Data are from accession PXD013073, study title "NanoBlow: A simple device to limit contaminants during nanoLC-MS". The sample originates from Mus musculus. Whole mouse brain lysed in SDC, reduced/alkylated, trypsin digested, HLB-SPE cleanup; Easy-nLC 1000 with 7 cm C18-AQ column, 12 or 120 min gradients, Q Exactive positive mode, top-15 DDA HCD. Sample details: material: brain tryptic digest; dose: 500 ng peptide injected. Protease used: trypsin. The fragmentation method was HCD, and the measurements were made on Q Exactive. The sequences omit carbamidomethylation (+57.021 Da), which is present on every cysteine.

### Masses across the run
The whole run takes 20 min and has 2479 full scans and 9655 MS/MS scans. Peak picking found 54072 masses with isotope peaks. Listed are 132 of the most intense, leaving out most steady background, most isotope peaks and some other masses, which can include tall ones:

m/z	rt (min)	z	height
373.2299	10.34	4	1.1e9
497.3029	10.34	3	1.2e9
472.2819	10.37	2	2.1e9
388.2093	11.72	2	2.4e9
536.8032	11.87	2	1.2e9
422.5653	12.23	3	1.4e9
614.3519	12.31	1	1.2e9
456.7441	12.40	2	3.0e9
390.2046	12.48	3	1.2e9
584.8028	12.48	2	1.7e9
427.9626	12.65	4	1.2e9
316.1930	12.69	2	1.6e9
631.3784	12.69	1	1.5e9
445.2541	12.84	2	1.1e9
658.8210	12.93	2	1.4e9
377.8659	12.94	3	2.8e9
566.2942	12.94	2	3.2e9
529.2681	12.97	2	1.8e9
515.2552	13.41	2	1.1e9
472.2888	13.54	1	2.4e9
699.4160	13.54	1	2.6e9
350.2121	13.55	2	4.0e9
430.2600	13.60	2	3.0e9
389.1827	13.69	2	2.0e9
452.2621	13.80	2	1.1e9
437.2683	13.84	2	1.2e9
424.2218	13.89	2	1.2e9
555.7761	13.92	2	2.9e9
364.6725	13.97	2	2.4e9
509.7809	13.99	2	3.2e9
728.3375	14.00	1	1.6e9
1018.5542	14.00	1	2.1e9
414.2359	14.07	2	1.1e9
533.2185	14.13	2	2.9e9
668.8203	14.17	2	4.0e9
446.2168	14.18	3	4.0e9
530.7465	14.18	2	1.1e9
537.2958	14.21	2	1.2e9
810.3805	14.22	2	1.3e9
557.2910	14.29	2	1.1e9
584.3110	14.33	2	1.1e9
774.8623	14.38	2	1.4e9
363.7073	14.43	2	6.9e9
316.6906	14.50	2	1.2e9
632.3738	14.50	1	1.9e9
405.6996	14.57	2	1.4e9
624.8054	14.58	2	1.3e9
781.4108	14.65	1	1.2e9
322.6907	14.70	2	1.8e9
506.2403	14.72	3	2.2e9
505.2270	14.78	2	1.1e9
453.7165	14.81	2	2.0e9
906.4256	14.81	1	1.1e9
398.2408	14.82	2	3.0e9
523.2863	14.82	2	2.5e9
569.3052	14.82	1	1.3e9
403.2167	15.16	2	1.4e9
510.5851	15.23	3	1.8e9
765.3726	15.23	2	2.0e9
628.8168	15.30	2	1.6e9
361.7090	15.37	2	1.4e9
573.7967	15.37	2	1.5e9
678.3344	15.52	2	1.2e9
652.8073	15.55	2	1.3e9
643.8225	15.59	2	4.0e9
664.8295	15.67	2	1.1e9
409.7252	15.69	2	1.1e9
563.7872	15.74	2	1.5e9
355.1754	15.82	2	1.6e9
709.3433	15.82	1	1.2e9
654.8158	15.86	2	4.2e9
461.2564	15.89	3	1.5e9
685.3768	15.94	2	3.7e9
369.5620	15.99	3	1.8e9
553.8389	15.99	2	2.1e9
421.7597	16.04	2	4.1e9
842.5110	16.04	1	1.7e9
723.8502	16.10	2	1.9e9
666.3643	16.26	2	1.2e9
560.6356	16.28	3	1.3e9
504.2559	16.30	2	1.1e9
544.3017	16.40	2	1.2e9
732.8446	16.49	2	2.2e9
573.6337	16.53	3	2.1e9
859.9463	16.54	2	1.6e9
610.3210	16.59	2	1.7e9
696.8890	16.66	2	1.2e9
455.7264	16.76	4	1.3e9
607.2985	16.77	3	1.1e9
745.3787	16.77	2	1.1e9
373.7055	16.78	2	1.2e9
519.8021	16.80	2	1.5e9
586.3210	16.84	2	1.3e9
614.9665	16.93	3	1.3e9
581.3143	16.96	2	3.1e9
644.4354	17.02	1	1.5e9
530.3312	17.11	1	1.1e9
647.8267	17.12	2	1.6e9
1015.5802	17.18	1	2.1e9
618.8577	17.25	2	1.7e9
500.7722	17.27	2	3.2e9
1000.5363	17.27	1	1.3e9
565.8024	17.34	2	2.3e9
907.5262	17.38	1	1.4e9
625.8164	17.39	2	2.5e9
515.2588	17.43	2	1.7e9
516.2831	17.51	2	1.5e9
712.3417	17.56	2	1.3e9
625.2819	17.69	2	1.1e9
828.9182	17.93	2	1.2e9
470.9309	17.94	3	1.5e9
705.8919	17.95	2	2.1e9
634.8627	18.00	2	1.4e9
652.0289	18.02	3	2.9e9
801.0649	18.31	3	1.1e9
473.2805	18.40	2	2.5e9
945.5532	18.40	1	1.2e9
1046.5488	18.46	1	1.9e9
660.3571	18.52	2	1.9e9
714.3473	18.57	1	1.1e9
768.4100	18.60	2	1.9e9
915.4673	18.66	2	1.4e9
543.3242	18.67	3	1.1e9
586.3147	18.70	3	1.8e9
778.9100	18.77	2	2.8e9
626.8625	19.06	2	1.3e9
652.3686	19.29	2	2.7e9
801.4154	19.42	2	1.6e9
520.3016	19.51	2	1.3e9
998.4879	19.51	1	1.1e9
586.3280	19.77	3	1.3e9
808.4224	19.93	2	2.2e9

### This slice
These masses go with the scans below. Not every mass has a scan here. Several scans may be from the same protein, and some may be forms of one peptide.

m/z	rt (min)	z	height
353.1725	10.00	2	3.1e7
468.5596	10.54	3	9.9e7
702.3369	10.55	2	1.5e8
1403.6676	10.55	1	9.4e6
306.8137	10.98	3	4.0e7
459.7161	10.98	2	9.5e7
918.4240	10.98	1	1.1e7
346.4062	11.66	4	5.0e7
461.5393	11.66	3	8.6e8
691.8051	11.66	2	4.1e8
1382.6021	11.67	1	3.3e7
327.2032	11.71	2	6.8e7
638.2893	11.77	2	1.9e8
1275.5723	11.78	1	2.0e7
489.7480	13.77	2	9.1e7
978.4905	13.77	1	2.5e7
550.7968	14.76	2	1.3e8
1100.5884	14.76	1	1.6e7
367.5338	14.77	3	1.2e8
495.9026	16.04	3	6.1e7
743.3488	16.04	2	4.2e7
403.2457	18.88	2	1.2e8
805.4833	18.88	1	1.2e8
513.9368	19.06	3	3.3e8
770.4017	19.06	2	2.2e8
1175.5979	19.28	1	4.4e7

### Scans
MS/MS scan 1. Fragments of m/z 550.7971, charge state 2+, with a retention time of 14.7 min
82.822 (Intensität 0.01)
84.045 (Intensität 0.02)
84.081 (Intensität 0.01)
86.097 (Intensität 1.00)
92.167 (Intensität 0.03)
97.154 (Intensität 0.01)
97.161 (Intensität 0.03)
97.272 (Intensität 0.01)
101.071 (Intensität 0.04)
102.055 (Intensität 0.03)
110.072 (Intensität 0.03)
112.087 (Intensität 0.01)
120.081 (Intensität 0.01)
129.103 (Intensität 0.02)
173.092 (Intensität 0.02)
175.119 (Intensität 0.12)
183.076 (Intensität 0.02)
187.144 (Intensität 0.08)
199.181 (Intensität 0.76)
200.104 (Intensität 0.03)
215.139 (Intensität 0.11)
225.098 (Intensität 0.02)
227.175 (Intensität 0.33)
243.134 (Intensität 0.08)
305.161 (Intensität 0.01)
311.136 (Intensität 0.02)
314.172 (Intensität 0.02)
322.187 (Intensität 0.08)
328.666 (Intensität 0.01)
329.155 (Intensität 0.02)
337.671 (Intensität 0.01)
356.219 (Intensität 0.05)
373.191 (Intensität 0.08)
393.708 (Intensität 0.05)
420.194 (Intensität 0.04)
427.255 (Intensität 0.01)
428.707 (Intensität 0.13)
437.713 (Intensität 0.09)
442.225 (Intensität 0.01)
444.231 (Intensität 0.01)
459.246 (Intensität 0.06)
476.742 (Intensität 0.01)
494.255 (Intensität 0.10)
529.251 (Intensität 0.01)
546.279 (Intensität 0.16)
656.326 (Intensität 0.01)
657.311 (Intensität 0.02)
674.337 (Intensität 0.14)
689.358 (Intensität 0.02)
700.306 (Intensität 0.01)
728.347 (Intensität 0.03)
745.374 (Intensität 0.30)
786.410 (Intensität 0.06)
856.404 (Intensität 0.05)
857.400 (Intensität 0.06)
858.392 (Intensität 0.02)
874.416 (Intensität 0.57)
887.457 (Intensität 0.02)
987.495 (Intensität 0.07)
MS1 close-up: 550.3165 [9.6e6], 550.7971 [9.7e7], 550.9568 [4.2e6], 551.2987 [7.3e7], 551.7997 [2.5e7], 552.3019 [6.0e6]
Likeliest peptide: LLEAQSHFR (confidence 0.99)
Source protein: Spectrin alpha chain, non-erythrocytic 1 (Sptan1, P16546)
Peaks accounted for: immonium L/I at 86.097, a2 at 199.181, y7 at 874.416, b2 at 227.175, y6 at 745.374, y4 at 546.279, y5 at 674.337, y7-H2O++ at 428.707, y1 at 175.119, internal LE-CO at 215.139, y8++ at 494.255, y7++ at 437.713, y2 at 322.187, internal LE at 243.134, y6++ at 373.191, y8 at 987.495, y3 at 459.246, b3 at 356.219, y7-H2O at 856.404, immonium Q at 101.071, immonium E at 102.055, immonium H at 110.072, y6-NH3 at 728.347, internal AQ at 200.104, y5-NH3 at 657.311, internal LEA at 314.172, immonium E-H2O at 84.045, y5-NH3++ at 329.155, internal SH at 225.098, y5-H2O++ at 328.666, b4 at 427.255, immonium R-NH3 at 112.087, immonium F at 120.081, y2-NH3 at 305.161, y5++ at 337.671, y4-NH3 at 529.251, y5-H2O at 656.326, y3-NH3 at 442.225

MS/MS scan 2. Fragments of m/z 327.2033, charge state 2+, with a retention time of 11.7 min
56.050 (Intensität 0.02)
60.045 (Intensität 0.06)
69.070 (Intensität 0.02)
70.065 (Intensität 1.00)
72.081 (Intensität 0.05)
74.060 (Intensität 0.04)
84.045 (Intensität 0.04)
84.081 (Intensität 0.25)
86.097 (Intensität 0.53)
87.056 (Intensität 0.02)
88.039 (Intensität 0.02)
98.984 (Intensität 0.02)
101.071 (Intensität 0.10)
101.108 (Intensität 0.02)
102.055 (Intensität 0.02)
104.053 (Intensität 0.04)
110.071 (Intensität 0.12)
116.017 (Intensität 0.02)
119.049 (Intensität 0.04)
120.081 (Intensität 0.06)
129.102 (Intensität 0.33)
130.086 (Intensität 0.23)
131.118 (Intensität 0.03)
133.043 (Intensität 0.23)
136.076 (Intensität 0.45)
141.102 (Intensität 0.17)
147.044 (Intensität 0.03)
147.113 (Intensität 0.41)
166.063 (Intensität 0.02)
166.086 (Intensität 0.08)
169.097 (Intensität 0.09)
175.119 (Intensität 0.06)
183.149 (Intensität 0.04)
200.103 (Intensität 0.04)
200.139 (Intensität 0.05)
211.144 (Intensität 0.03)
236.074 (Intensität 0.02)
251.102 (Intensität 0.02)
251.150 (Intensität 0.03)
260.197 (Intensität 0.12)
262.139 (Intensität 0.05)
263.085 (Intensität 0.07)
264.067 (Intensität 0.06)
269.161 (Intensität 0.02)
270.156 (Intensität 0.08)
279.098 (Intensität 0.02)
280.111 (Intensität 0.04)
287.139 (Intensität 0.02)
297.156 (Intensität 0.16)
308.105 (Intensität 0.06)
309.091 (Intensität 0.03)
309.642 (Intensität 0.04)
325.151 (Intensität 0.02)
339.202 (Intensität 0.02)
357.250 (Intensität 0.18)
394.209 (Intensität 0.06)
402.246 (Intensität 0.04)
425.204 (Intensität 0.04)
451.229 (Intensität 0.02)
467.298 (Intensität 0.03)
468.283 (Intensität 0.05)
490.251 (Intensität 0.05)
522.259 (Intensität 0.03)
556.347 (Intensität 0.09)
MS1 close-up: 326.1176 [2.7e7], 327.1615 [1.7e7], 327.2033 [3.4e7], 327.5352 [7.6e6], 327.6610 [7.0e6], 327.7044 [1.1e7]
Likeliest peptide: PGAAPLK (confidence 0.45); alternatively APGPALK (confidence 0.40); alternatively something unlisted (confidence 0.15)
Different peptides fit this precursor.
Source protein: Basigin (Bsg, P18572), if the peptide is right
Fragments explained for the leading candidate: immonium P at 70.065, immonium L/I at 86.097, y1 at 147.113, y1-H2O at 129.102, immonium K-NH3 at 84.081, y1-NH3 at 130.086, y3 at 357.250, internal AP-CO at 141.102, b4 at 297.156, y2 at 260.197, y6 at 556.347, internal AP at 169.097, b5 at 394.209, internal PL-CO at 183.149, internal GAA at 200.103, internal PL at 211.144, immonium K at 101.108, a4 at 269.161

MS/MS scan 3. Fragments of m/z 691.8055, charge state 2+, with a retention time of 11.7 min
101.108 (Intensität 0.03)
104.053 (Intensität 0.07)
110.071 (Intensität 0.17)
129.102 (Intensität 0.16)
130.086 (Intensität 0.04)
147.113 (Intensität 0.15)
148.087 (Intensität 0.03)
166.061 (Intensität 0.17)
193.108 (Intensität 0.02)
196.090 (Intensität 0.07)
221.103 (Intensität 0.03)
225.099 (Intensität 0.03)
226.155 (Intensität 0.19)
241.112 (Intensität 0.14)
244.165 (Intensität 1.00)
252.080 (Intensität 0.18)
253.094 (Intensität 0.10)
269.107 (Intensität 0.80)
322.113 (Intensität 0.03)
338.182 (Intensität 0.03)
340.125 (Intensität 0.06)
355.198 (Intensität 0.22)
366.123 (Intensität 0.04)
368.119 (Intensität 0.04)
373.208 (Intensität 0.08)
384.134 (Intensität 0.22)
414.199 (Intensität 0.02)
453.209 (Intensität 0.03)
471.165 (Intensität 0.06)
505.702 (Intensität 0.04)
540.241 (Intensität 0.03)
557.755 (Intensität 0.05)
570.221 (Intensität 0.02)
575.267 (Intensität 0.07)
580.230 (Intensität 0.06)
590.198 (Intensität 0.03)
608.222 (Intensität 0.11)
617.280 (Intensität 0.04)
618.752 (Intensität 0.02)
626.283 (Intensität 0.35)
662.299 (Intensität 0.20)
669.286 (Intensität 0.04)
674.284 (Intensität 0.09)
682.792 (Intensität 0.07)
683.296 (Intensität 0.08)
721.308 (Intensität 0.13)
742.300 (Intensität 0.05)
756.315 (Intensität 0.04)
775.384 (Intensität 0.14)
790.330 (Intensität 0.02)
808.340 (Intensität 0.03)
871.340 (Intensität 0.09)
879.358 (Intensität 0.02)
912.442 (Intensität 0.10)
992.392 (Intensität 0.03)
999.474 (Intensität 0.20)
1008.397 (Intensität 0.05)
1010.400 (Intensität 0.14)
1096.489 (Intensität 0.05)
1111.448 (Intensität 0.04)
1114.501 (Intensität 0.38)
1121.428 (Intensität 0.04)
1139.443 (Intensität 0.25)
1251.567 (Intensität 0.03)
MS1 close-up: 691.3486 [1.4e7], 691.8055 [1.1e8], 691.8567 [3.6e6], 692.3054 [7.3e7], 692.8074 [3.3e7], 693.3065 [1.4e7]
Likeliest peptide: MHDSHLSSDEPK (confidence 0.99)
Source protein: Excitatory amino acid transporter 2 (Slc1a2, P43006)
Peaks accounted for: y2 at 244.165, b2 at 269.107, y10 at 1114.501, y11++ at 626.283, b10 at 1139.443, y3-H2O at 355.198, b3 at 384.134, y9 at 999.474, y6 at 662.299, y2-H2O at 226.155, immonium H at 110.071, y1-H2O at 129.102, y1 at 147.113, y7 at 775.384, b9 at 1010.400, a2 at 241.112, b6 at 721.308, b5 at 608.222, y8 at 912.442, internal HD at 253.094, y3 at 373.208, p-NH3++ at 683.296, p-H2O++ at 682.792, y5 at 575.267, immonium M at 104.053, b4 at 471.165, internal HDS at 340.125, a5 at 580.230, y10++ at 557.755, y10-H2O at 1096.489, y11-H2O++ at 617.280, b9++ at 505.702, b10-H2O at 1121.428, y1-NH3 at 130.086, a10 at 1111.448, b3-H2O at 366.123, y11 at 1251.567, internal DSHL at 453.209, internal SH at 225.099, b7 at 808.340, b9-H2O at 992.392, internal HDS-H2O at 322.113, immonium K at 101.108, internal SHL at 338.182, b10++ at 570.221, b7-H2O at 790.330, b11++ at 618.752

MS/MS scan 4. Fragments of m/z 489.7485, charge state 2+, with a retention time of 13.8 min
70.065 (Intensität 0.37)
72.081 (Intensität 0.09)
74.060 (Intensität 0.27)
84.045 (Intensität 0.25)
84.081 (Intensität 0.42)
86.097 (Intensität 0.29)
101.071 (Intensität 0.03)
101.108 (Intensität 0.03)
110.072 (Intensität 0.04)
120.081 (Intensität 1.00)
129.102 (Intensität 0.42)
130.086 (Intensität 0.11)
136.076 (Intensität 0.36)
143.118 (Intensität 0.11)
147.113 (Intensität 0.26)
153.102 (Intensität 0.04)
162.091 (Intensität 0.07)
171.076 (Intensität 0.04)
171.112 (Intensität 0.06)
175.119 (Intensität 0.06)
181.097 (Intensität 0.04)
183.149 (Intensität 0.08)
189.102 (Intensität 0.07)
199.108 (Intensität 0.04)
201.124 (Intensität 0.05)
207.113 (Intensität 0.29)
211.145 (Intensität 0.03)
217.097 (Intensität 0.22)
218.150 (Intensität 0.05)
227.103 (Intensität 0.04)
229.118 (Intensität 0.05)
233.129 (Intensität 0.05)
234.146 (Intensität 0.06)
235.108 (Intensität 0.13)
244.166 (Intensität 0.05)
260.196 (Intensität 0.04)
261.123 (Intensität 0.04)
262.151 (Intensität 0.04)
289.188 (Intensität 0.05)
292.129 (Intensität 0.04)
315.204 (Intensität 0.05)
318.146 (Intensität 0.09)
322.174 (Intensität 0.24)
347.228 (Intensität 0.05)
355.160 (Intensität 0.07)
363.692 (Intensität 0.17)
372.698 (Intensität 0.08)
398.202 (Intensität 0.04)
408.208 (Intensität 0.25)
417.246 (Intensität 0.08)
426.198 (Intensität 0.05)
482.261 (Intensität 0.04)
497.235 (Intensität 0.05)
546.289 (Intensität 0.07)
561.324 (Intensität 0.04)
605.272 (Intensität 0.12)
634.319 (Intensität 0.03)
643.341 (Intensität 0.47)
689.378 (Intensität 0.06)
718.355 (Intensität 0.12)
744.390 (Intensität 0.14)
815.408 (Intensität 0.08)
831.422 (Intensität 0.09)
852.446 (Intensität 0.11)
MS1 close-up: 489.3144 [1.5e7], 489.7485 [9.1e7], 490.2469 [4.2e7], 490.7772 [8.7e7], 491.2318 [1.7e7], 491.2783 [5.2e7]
Likeliest peptide: FSTPEQAAK (confidence 0.99)
Source protein: Heterogeneous nuclear ribonucleoprotein L (Hnrnpl, Q8R081)
Peaks accounted for: immonium F at 120.081, y6 at 643.341, immonium K-NH3 at 84.081, y1-H2O at 129.102, immonium P at 70.065, a2 at 207.113, immonium T at 74.060, y1 at 147.113, immonium E-H2O at 84.045, y6++ at 322.174, b2-H2O at 217.097, y7-H2O++ at 363.692, y7 at 744.390, b2 at 235.108, y1-NH3 at 130.086, y8 at 831.422, b3-H2O at 318.146, y7++ at 372.698, y4 at 417.246, y5 at 546.289, internal PEQ at 355.160, internal TP-CO at 171.112, y2 at 218.150, y3 at 289.188, internal PEQA at 426.198, internal PEQAA at 497.235, y2-NH3 at 201.124, internal TP at 199.108, internal PE at 227.103, internal TP-H2O at 181.097, immonium Q at 101.071, immonium K at 101.108

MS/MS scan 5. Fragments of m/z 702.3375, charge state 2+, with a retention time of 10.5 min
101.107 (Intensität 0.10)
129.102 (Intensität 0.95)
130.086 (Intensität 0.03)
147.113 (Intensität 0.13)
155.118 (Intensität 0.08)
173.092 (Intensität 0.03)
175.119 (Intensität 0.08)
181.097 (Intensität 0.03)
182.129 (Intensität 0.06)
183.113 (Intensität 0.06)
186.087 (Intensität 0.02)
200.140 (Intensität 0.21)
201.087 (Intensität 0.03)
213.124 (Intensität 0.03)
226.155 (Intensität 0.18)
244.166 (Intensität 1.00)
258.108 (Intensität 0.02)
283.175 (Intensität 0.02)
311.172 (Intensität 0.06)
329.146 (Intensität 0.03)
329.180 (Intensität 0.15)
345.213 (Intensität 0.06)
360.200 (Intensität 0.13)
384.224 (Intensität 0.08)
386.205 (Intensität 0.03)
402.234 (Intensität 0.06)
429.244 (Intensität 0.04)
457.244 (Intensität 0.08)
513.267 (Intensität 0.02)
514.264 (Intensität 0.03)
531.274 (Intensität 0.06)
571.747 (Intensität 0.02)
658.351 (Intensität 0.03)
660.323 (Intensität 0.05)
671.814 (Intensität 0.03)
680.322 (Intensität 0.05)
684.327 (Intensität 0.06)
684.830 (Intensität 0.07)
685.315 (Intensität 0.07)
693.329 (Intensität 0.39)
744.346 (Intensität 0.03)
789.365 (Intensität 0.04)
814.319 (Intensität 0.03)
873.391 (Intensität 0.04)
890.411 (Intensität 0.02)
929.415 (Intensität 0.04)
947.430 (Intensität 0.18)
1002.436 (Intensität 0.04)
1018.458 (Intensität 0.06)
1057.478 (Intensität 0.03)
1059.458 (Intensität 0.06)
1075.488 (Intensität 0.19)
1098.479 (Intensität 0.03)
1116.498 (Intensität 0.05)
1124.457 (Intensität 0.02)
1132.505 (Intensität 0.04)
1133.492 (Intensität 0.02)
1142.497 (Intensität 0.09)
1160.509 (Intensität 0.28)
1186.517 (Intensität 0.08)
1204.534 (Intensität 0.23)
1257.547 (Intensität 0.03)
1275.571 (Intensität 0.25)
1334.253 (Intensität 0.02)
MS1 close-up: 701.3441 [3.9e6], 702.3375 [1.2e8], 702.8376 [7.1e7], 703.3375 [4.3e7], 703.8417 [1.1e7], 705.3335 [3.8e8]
Likeliest peptide: KAEGAGTEEEGTPK (confidence 0.99)
Source protein: Brain acid soluble protein 1 (Basp1, Q91XV3)
Peaks accounted for: y2 at 244.166, y1-H2O at 129.102, p-H2O++ at 693.329, b12 at 1160.509, y13 at 1275.571, y12 at 1204.534, b2 at 200.140, y11 at 1075.488, y9 at 947.430, y2-H2O at 226.155, b3 at 329.180, y1 at 147.113, a1 at 101.107, b12-H2O at 1142.497, y12-H2O at 1186.517, b5 at 457.244, y4-H2O at 384.224, b2-H2O at 182.129, y4 at 402.234, y10 at 1018.458, b2-NH3 at 183.113, b11 at 1059.458, b3-H2O at 311.172, y5 at 531.274, y3 at 345.213, y6 at 660.323, y9-H2O at 929.415, b9 at 873.391, a5 at 429.244, b10 at 1002.436, a12 at 1132.505, y7 at 789.365, b13 at 1257.547, internal AE-CO at 173.092, b8 at 744.346, internal AEGA at 329.146, y11-H2O at 1057.478, b6 at 514.264, internal AE at 201.087, b4 at 386.205, y1-NH3 at 130.086, y8 at 890.411, y5-H2O at 513.267, internal GAG at 186.087, internal AEG at 258.108, b12-H2O++ at 571.747

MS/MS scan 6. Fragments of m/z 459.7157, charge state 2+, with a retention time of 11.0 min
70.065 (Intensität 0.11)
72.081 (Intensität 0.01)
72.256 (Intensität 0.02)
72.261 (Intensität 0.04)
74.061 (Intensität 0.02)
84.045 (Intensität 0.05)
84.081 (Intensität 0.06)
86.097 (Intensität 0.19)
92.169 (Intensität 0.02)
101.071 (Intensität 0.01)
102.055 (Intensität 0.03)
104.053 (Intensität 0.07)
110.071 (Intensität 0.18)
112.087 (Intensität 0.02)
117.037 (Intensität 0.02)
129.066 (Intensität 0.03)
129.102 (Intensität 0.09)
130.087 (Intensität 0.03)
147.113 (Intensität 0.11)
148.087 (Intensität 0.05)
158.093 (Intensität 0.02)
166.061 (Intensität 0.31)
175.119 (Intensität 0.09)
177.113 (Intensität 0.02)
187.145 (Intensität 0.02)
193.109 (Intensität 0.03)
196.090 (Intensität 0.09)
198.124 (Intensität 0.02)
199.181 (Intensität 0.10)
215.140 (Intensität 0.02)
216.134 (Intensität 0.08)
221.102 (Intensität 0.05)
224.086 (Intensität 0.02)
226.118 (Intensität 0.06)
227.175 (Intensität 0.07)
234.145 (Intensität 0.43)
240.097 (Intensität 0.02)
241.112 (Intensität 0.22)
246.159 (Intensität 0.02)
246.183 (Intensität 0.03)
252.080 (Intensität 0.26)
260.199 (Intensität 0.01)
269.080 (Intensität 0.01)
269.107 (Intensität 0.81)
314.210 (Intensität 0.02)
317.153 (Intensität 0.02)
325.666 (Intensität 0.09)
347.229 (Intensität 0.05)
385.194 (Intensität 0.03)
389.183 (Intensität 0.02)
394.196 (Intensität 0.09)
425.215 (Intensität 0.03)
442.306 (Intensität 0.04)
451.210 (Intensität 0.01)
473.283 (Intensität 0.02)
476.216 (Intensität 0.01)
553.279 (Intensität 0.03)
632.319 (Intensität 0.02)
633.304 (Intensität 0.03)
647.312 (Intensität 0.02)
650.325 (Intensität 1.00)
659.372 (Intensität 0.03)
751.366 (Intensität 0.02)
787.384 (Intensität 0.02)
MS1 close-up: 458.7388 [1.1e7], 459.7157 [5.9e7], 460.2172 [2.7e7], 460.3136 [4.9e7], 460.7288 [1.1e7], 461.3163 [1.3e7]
Likeliest peptide: MHPQYSR (confidence 0.99)
Source protein: Hexokinase-1 (Hk1, P17710)
Peaks accounted for: y5 at 650.325, b2 at 269.107, a2 at 241.112, immonium H at 110.071, immonium P at 70.065, y1 at 175.119, y5++ at 325.666, y6++ at 394.196, immonium M at 104.053, internal PQ at 226.118, immonium Q-NH3 at 84.045, y3 at 425.215, y5-NH3 at 633.304, y4 at 553.279, y6-H2O++ at 385.194, immonium R-NH3 at 112.087, y6 at 787.384, internal PQY at 389.183, y1-NH3 at 158.093, y5-H2O at 632.319, internal PQ-CO at 198.124, y5-NH3++ at 317.153, immonium Q at 101.071, internal PQYS at 476.216

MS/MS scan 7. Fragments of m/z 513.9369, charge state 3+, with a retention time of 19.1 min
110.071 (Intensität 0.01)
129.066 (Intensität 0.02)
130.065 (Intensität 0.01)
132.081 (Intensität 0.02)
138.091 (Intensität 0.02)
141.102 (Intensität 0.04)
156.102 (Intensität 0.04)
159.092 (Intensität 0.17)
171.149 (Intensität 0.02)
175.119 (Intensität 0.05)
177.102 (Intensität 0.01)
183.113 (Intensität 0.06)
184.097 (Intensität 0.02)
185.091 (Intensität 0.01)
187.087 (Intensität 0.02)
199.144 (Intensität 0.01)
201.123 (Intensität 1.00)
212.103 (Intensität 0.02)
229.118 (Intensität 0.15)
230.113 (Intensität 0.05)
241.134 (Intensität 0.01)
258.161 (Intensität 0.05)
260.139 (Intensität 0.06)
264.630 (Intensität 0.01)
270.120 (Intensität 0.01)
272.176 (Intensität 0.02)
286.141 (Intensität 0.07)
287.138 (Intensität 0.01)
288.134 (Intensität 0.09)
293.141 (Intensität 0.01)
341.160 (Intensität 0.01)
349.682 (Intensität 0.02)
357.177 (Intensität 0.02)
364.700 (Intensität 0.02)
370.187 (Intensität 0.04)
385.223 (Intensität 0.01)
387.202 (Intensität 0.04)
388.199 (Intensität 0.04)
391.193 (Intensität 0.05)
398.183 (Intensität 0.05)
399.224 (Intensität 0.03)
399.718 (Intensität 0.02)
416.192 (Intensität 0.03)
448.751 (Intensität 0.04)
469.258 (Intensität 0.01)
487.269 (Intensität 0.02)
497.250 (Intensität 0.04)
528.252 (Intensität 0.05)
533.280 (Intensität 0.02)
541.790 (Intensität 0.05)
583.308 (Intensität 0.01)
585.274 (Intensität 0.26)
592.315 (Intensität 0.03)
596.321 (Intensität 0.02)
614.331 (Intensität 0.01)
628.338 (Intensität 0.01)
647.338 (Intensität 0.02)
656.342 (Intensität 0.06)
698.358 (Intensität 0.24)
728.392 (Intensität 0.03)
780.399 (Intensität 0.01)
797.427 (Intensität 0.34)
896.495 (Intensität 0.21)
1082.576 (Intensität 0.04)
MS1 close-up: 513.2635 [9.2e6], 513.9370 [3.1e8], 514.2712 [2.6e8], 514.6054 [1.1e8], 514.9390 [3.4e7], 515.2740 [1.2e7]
Likeliest peptide: DLGATWVVLGHSER (confidence 0.99)
Source protein: Triosephosphate isomerase (Tpi1, P17751)
Peaks accounted for: a2 at 201.123, y7 at 797.427, y5 at 585.274, y6 at 698.358, y8 at 896.495, immonium W at 159.092, b2 at 229.118, internal TW at 288.134, b3 at 286.141, internal TW-CO at 260.139, y12++ at 656.342, y4 at 528.252, internal GAT at 230.113, y1 at 175.119, y3 at 391.193, y9++ at 541.790, y9 at 1082.576, internal TWV at 387.202, y8++ at 448.751, internal GATW at 416.192, y10++ at 592.315, y6++ at 349.682, y9-NH3++ at 533.280, internal GA at 129.066, b4 at 357.177, internal GAT-H2O at 212.103, y12-H2O++ at 647.338, internal VV-CO at 171.149, y7-NH3 at 780.399, y2-NH3 at 287.138, y4++ at 264.630, internal WVV at 385.223, y5++ at 293.141, y10-H2O++ at 583.308, internal VV at 199.144, immonium H at 110.071

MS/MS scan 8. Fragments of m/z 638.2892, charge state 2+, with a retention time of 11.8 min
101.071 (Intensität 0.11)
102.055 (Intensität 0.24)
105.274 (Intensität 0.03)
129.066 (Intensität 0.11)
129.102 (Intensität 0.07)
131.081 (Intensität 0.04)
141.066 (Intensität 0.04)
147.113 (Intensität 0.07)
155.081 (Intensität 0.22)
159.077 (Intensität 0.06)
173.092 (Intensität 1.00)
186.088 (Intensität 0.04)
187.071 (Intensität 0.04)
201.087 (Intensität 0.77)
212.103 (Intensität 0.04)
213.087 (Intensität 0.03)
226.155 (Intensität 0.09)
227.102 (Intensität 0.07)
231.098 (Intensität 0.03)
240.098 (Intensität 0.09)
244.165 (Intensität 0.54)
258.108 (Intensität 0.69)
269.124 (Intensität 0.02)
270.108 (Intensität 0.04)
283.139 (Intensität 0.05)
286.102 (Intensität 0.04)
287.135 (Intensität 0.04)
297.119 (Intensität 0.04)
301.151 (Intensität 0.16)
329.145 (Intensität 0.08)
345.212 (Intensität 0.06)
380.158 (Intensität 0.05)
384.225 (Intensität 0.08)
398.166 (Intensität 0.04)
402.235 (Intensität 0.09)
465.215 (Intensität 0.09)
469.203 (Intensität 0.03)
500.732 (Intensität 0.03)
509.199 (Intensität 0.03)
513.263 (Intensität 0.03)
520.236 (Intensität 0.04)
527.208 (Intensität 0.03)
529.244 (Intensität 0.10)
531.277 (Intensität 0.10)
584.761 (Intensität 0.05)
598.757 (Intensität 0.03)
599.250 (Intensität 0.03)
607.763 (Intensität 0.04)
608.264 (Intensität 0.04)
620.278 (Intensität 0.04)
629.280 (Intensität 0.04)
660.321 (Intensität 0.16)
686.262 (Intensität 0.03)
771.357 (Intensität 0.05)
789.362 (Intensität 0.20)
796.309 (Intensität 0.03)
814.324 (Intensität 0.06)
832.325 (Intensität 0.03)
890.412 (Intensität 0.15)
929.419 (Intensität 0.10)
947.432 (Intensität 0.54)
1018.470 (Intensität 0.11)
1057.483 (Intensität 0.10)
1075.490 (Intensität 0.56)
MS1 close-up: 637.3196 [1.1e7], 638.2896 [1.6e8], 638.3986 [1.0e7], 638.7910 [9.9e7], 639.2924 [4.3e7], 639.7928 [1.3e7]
Compared with scan 5, the neutral mass is about 128.10 Da lighter. The peaks in common include that scan's y4, y5, y6, y7, y8, y9, y10 and y11. Shifted by that mass: that scan's b3 to 201.087 (b2 here), b4 to 258.108 (b3 here), b5 to 329.145 (b4 here).
Likeliest peptide: AEGAGTEEEGTPK (confidence 0.99)
Source protein: Brain acid soluble protein 1 (Basp1, Q91XV3)
Peaks accounted for: a2 at 173.092, b2 at 201.087, b3 at 258.108, y11 at 1075.490, y2 at 244.165, y9 at 947.432, immonium E at 102.055, y7 at 789.362, a4 at 301.151, y6 at 660.321, y8 at 890.412, internal GA at 129.066, internal GA-CO at 101.071, y10 at 1018.470, y9-H2O at 929.419, y11-H2O++ at 529.244, y5 at 531.277, y11-H2O at 1057.483, y9-H2O++ at 465.215, y2-H2O at 226.155, y4 at 402.235, b3-H2O at 240.098, y4-H2O at 384.225, b4 at 329.145, y1-H2O at 129.102, y1 at 147.113, internal GT at 159.077, y3 at 345.212, y7-H2O at 771.357, internal EG at 187.071, internal GAG at 186.088, internal GAGT at 287.135, internal GT-H2O at 141.066, internal GT-CO at 131.081, p-H2O++ at 629.280, y5-H2O at 513.263, internal TE-H2O at 213.087, y10-H2O++ at 500.732, b6-H2O at 469.203, internal TE at 231.098

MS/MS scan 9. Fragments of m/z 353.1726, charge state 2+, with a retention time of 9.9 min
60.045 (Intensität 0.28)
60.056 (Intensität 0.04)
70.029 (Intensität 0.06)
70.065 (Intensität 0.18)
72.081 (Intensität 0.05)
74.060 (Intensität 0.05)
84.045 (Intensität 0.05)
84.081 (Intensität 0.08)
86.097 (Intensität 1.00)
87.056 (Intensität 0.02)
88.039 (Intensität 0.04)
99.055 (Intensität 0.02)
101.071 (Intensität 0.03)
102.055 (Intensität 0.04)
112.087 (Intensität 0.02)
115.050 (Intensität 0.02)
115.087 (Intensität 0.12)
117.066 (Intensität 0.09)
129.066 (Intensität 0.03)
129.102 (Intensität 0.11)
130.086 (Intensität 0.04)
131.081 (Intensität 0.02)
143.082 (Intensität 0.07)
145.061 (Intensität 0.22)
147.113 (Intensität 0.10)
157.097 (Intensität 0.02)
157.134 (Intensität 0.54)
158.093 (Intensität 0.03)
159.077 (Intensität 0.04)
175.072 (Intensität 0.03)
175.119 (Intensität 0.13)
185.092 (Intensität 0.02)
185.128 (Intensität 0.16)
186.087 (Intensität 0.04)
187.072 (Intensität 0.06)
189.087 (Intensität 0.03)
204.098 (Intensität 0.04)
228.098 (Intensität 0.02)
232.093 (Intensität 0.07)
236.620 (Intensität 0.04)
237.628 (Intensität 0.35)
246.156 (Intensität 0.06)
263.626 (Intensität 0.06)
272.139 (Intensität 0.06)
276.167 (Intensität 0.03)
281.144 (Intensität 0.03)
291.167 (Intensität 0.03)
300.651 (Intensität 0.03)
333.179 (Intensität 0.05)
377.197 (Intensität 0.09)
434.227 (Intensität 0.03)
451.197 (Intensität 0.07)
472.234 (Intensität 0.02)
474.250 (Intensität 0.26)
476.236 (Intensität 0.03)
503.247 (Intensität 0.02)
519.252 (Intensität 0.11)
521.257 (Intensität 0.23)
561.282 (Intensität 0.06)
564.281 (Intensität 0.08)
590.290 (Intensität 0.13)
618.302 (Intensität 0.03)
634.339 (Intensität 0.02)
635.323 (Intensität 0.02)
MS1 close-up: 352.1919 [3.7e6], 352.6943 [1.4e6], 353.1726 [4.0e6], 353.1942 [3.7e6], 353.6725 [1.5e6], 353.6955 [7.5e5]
Likeliest peptide: SGSPMAR (confidence 0.99)
Source protein: Isoform 4 of Myelin basic protein (Mbp, P04370-4) (or a close relative)
Peaks accounted for: y4++ at 237.628, a1 at 60.045, y4 at 474.250, b2 at 145.061, immonium P at 70.065, y1 at 175.119, a2 at 117.066, y3 at 377.197, b3 at 232.093, y2 at 246.156, y5-H2O++ at 272.139, y5 at 561.282, a3 at 204.098, y6-H2O++ at 300.651, y5++ at 281.144, y6 at 618.302, y1-NH3 at 158.093, immonium R-NH3 at 112.087

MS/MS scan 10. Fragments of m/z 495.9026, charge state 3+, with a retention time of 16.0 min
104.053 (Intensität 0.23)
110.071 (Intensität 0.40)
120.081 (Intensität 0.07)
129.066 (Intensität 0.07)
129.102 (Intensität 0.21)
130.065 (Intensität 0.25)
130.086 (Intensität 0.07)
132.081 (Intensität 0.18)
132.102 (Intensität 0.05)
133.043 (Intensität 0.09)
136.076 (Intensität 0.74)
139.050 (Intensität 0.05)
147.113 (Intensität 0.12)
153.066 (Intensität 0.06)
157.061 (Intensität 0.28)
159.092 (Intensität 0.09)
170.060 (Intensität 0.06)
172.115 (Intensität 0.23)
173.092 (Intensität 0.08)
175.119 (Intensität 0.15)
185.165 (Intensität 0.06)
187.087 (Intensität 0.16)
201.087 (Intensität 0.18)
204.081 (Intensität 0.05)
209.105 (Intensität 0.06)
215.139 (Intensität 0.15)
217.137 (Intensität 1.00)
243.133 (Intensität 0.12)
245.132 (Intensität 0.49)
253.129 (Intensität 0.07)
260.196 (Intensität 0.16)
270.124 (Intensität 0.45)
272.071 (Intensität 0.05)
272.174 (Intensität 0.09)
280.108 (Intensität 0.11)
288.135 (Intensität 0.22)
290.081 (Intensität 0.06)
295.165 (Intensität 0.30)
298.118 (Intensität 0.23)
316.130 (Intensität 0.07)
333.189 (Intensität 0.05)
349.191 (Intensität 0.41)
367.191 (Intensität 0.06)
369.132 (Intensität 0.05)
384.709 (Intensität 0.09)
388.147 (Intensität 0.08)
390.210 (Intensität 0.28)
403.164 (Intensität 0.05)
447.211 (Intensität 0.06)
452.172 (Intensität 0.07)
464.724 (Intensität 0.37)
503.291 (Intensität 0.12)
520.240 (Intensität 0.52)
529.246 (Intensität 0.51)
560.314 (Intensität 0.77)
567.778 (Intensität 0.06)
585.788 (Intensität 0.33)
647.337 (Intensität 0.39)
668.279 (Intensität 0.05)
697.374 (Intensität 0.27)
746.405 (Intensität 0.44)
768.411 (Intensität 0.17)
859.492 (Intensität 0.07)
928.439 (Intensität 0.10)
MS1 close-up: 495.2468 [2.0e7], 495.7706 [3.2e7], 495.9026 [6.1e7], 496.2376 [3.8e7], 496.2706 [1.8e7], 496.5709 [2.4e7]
Likeliest peptide: EWIECAHGIGGTR (confidence 0.99)
Source protein: NADH dehydrogenase [ubiquinone] iron-sulfur protein 5 (Ndufs5, Q99LY9)
Peaks accounted for: y6 at 560.314, y10-H2O++ at 520.240, y10++ at 529.246, y7++ at 349.191, immonium H at 110.071, y9++ at 464.724, y11++ at 585.788, y4 at 390.210, y7 at 697.374, b2-H2O at 298.118, a2 at 288.135, y8 at 768.411, y1 at 175.119, y5 at 503.291, y9 at 928.439, immonium W at 159.092, immonium C(cam) at 133.043, y8++ at 384.709, b2 at 316.130, internal CAH at 369.132, internal IEC at 403.164, y3 at 333.189

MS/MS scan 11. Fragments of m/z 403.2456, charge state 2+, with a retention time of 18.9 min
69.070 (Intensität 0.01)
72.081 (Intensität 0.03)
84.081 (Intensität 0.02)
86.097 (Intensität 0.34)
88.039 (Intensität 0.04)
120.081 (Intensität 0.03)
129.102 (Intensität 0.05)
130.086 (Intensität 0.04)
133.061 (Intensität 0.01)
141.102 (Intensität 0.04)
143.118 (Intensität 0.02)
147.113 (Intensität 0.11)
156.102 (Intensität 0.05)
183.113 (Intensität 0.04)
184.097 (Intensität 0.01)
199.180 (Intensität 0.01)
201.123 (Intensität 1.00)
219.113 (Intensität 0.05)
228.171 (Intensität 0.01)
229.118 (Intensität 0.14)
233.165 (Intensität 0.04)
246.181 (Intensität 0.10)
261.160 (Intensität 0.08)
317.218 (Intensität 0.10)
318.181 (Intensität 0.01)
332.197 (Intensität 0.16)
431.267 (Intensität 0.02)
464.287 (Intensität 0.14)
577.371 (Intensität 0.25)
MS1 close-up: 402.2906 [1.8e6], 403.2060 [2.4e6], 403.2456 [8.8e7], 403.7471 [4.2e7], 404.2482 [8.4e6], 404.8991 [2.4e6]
Likeliest peptide: DIIFAVK (confidence 0.99)
Source protein: Pyruvate dehydrogenase E1 component subunit beta, mitochondrial (Pdhb, Q9D051)
Peaks accounted for: a2 at 201.123, immonium L/I at 86.097, y5 at 577.371, internal IFA at 332.197, y4 at 464.287, b2 at 229.118, y1 at 147.113, y2 at 246.181, y3 at 317.218, internal IF at 261.160, y1-H2O at 129.102, internal FA at 219.113, internal IF-CO at 233.165, y1-NH3 at 130.086, a1 at 88.039, immonium V at 72.081, immonium F at 120.081, immonium K-NH3 at 84.081, internal IFAV at 431.267, y2-H2O at 228.171, internal FAV at 318.181

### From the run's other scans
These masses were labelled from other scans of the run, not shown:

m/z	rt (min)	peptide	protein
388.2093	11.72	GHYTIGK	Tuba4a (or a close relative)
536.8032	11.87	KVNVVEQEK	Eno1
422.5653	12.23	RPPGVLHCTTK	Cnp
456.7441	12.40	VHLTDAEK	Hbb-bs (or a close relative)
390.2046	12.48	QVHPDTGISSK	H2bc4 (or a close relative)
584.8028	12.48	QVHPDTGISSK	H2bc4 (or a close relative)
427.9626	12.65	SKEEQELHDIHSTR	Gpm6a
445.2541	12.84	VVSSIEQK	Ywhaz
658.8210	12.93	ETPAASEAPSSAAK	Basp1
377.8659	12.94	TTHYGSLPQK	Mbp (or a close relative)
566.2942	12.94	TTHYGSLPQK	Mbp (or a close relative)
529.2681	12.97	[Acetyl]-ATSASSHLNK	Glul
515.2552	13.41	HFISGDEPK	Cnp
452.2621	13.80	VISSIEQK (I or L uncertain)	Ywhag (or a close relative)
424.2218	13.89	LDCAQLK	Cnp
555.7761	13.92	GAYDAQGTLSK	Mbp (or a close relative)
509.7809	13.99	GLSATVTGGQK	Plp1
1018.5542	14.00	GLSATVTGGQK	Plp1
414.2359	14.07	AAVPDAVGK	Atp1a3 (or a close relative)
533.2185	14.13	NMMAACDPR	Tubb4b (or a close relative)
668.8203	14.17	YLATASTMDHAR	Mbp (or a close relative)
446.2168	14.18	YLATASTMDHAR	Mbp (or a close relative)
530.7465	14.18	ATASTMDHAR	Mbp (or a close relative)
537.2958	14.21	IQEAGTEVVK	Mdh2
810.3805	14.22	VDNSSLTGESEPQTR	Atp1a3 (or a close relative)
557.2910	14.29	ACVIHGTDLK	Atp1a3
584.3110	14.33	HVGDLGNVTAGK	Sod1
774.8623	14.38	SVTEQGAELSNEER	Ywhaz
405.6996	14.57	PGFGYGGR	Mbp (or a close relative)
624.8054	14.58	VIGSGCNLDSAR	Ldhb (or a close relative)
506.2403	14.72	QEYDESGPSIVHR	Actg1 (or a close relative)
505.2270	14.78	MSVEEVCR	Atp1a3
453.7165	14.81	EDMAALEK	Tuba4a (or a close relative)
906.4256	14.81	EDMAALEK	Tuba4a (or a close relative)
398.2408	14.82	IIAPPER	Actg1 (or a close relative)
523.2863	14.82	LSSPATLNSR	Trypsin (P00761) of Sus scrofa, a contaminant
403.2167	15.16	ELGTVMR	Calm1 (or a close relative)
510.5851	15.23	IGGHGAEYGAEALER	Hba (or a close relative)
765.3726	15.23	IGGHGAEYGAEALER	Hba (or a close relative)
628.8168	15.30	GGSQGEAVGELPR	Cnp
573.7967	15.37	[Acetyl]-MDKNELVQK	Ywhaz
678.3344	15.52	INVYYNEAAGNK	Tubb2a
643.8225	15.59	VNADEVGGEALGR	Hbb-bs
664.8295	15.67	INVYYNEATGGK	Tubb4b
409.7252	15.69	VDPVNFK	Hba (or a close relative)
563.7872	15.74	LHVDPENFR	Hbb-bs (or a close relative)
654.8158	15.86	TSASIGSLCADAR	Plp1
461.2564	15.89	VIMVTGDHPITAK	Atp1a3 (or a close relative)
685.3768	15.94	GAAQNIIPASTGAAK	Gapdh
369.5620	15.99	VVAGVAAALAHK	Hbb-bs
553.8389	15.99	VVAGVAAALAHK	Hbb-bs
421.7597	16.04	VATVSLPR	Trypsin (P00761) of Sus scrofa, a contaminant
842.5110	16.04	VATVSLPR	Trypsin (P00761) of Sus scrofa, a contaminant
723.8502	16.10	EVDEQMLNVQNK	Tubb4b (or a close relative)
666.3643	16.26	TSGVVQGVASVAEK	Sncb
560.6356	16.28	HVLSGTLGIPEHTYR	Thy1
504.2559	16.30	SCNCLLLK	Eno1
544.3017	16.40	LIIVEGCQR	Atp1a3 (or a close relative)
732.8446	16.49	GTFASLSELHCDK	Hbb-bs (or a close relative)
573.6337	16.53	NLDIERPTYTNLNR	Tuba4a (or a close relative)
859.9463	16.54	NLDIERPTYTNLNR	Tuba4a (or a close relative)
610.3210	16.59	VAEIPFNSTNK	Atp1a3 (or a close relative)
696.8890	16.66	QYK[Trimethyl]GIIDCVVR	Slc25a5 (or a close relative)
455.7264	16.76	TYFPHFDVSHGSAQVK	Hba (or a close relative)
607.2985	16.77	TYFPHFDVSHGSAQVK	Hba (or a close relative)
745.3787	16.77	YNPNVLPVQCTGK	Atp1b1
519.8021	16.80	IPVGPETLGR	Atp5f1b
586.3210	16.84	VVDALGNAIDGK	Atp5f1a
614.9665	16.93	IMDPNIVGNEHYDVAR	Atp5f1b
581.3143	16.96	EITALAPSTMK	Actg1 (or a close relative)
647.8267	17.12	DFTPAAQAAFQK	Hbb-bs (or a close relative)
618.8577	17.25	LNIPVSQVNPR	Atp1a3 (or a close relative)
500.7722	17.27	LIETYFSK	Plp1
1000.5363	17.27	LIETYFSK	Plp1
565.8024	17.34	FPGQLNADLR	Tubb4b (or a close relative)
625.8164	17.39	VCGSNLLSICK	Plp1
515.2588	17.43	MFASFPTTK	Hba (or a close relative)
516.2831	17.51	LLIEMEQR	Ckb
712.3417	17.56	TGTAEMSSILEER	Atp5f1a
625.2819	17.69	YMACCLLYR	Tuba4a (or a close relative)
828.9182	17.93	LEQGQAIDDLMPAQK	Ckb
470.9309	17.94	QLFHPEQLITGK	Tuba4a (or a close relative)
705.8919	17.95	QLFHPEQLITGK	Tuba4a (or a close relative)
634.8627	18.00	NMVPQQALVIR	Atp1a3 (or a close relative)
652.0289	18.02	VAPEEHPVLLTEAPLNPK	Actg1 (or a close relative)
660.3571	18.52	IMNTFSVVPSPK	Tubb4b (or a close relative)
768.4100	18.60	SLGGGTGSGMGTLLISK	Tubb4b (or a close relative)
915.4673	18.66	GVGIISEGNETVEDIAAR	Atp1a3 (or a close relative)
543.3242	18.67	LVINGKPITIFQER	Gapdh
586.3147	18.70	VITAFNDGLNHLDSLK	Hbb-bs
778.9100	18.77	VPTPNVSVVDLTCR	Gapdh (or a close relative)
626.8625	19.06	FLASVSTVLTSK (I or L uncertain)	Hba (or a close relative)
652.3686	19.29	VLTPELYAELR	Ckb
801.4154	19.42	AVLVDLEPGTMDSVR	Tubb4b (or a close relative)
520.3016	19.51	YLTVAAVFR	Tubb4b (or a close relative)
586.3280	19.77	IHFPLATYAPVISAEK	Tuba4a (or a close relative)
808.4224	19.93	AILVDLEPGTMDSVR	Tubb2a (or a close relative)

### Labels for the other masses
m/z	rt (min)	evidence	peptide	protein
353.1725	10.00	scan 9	SGSPMAR	Mbp (or a close relative)
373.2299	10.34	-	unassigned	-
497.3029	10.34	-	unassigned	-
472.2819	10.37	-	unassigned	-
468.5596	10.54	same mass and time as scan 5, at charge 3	KAEGAGTEEEGTPK	Basp1
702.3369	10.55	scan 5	KAEGAGTEEEGTPK	Basp1
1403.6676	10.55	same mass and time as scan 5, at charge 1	KAEGAGTEEEGTPK	Basp1
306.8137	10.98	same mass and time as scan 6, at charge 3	MHPQYSR	Hk1
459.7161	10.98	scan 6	MHPQYSR	Hk1
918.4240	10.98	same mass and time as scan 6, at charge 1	MHPQYSR	Hk1
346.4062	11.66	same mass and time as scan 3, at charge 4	MHDSHLSSDEPK	Slc1a2
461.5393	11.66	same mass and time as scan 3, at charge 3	MHDSHLSSDEPK	Slc1a2
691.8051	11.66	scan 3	MHDSHLSSDEPK	Slc1a2
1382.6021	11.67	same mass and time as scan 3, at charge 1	MHDSHLSSDEPK	Slc1a2
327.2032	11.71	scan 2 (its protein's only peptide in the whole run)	PGAAPLK (only a guess)	Bsg, if the peptide is right (rests on one peptide)
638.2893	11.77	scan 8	AEGAGTEEEGTPK	Basp1
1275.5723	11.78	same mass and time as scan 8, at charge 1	AEGAGTEEEGTPK	Basp1
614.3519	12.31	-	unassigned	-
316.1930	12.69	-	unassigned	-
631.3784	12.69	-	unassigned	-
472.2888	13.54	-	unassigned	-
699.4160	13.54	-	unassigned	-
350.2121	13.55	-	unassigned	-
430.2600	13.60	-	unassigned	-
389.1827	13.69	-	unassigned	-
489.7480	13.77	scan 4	FSTPEQAAK	Hnrnpl
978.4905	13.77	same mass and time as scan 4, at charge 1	FSTPEQAAK	Hnrnpl
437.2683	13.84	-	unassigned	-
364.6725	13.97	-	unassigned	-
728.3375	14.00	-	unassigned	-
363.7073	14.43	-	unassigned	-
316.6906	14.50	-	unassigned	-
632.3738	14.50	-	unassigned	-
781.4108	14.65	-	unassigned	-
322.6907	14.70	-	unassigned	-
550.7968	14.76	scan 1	LLEAQSHFR	Sptan1
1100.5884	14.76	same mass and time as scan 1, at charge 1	LLEAQSHFR	Sptan1
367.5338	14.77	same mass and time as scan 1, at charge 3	LLEAQSHFR	Sptan1
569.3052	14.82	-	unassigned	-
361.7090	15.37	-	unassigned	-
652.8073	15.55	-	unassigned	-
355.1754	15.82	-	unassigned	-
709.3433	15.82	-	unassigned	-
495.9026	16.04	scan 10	EWIECAHGIGGTR	Ndufs5
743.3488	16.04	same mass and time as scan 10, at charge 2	EWIECAHGIGGTR	Ndufs5
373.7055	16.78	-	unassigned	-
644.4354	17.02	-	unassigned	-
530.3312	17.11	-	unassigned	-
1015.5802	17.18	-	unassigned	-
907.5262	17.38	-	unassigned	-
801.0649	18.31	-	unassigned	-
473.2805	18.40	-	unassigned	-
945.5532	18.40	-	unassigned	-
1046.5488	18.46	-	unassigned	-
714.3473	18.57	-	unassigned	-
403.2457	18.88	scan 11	DIIFAVK	Pdhb
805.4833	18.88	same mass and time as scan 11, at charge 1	DIIFAVK	Pdhb
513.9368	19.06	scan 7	DLGATWVVLGHSER	Tpi1
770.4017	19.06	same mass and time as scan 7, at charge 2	DLGATWVVLGHSER	Tpi1
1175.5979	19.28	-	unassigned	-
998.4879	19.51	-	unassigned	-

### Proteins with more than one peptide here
- Scans 5 and 8: 2 peptides of Brain acid soluble protein 1 (Basp1, Q91XV3). These scans cover residues 25-38 of its 226 residues.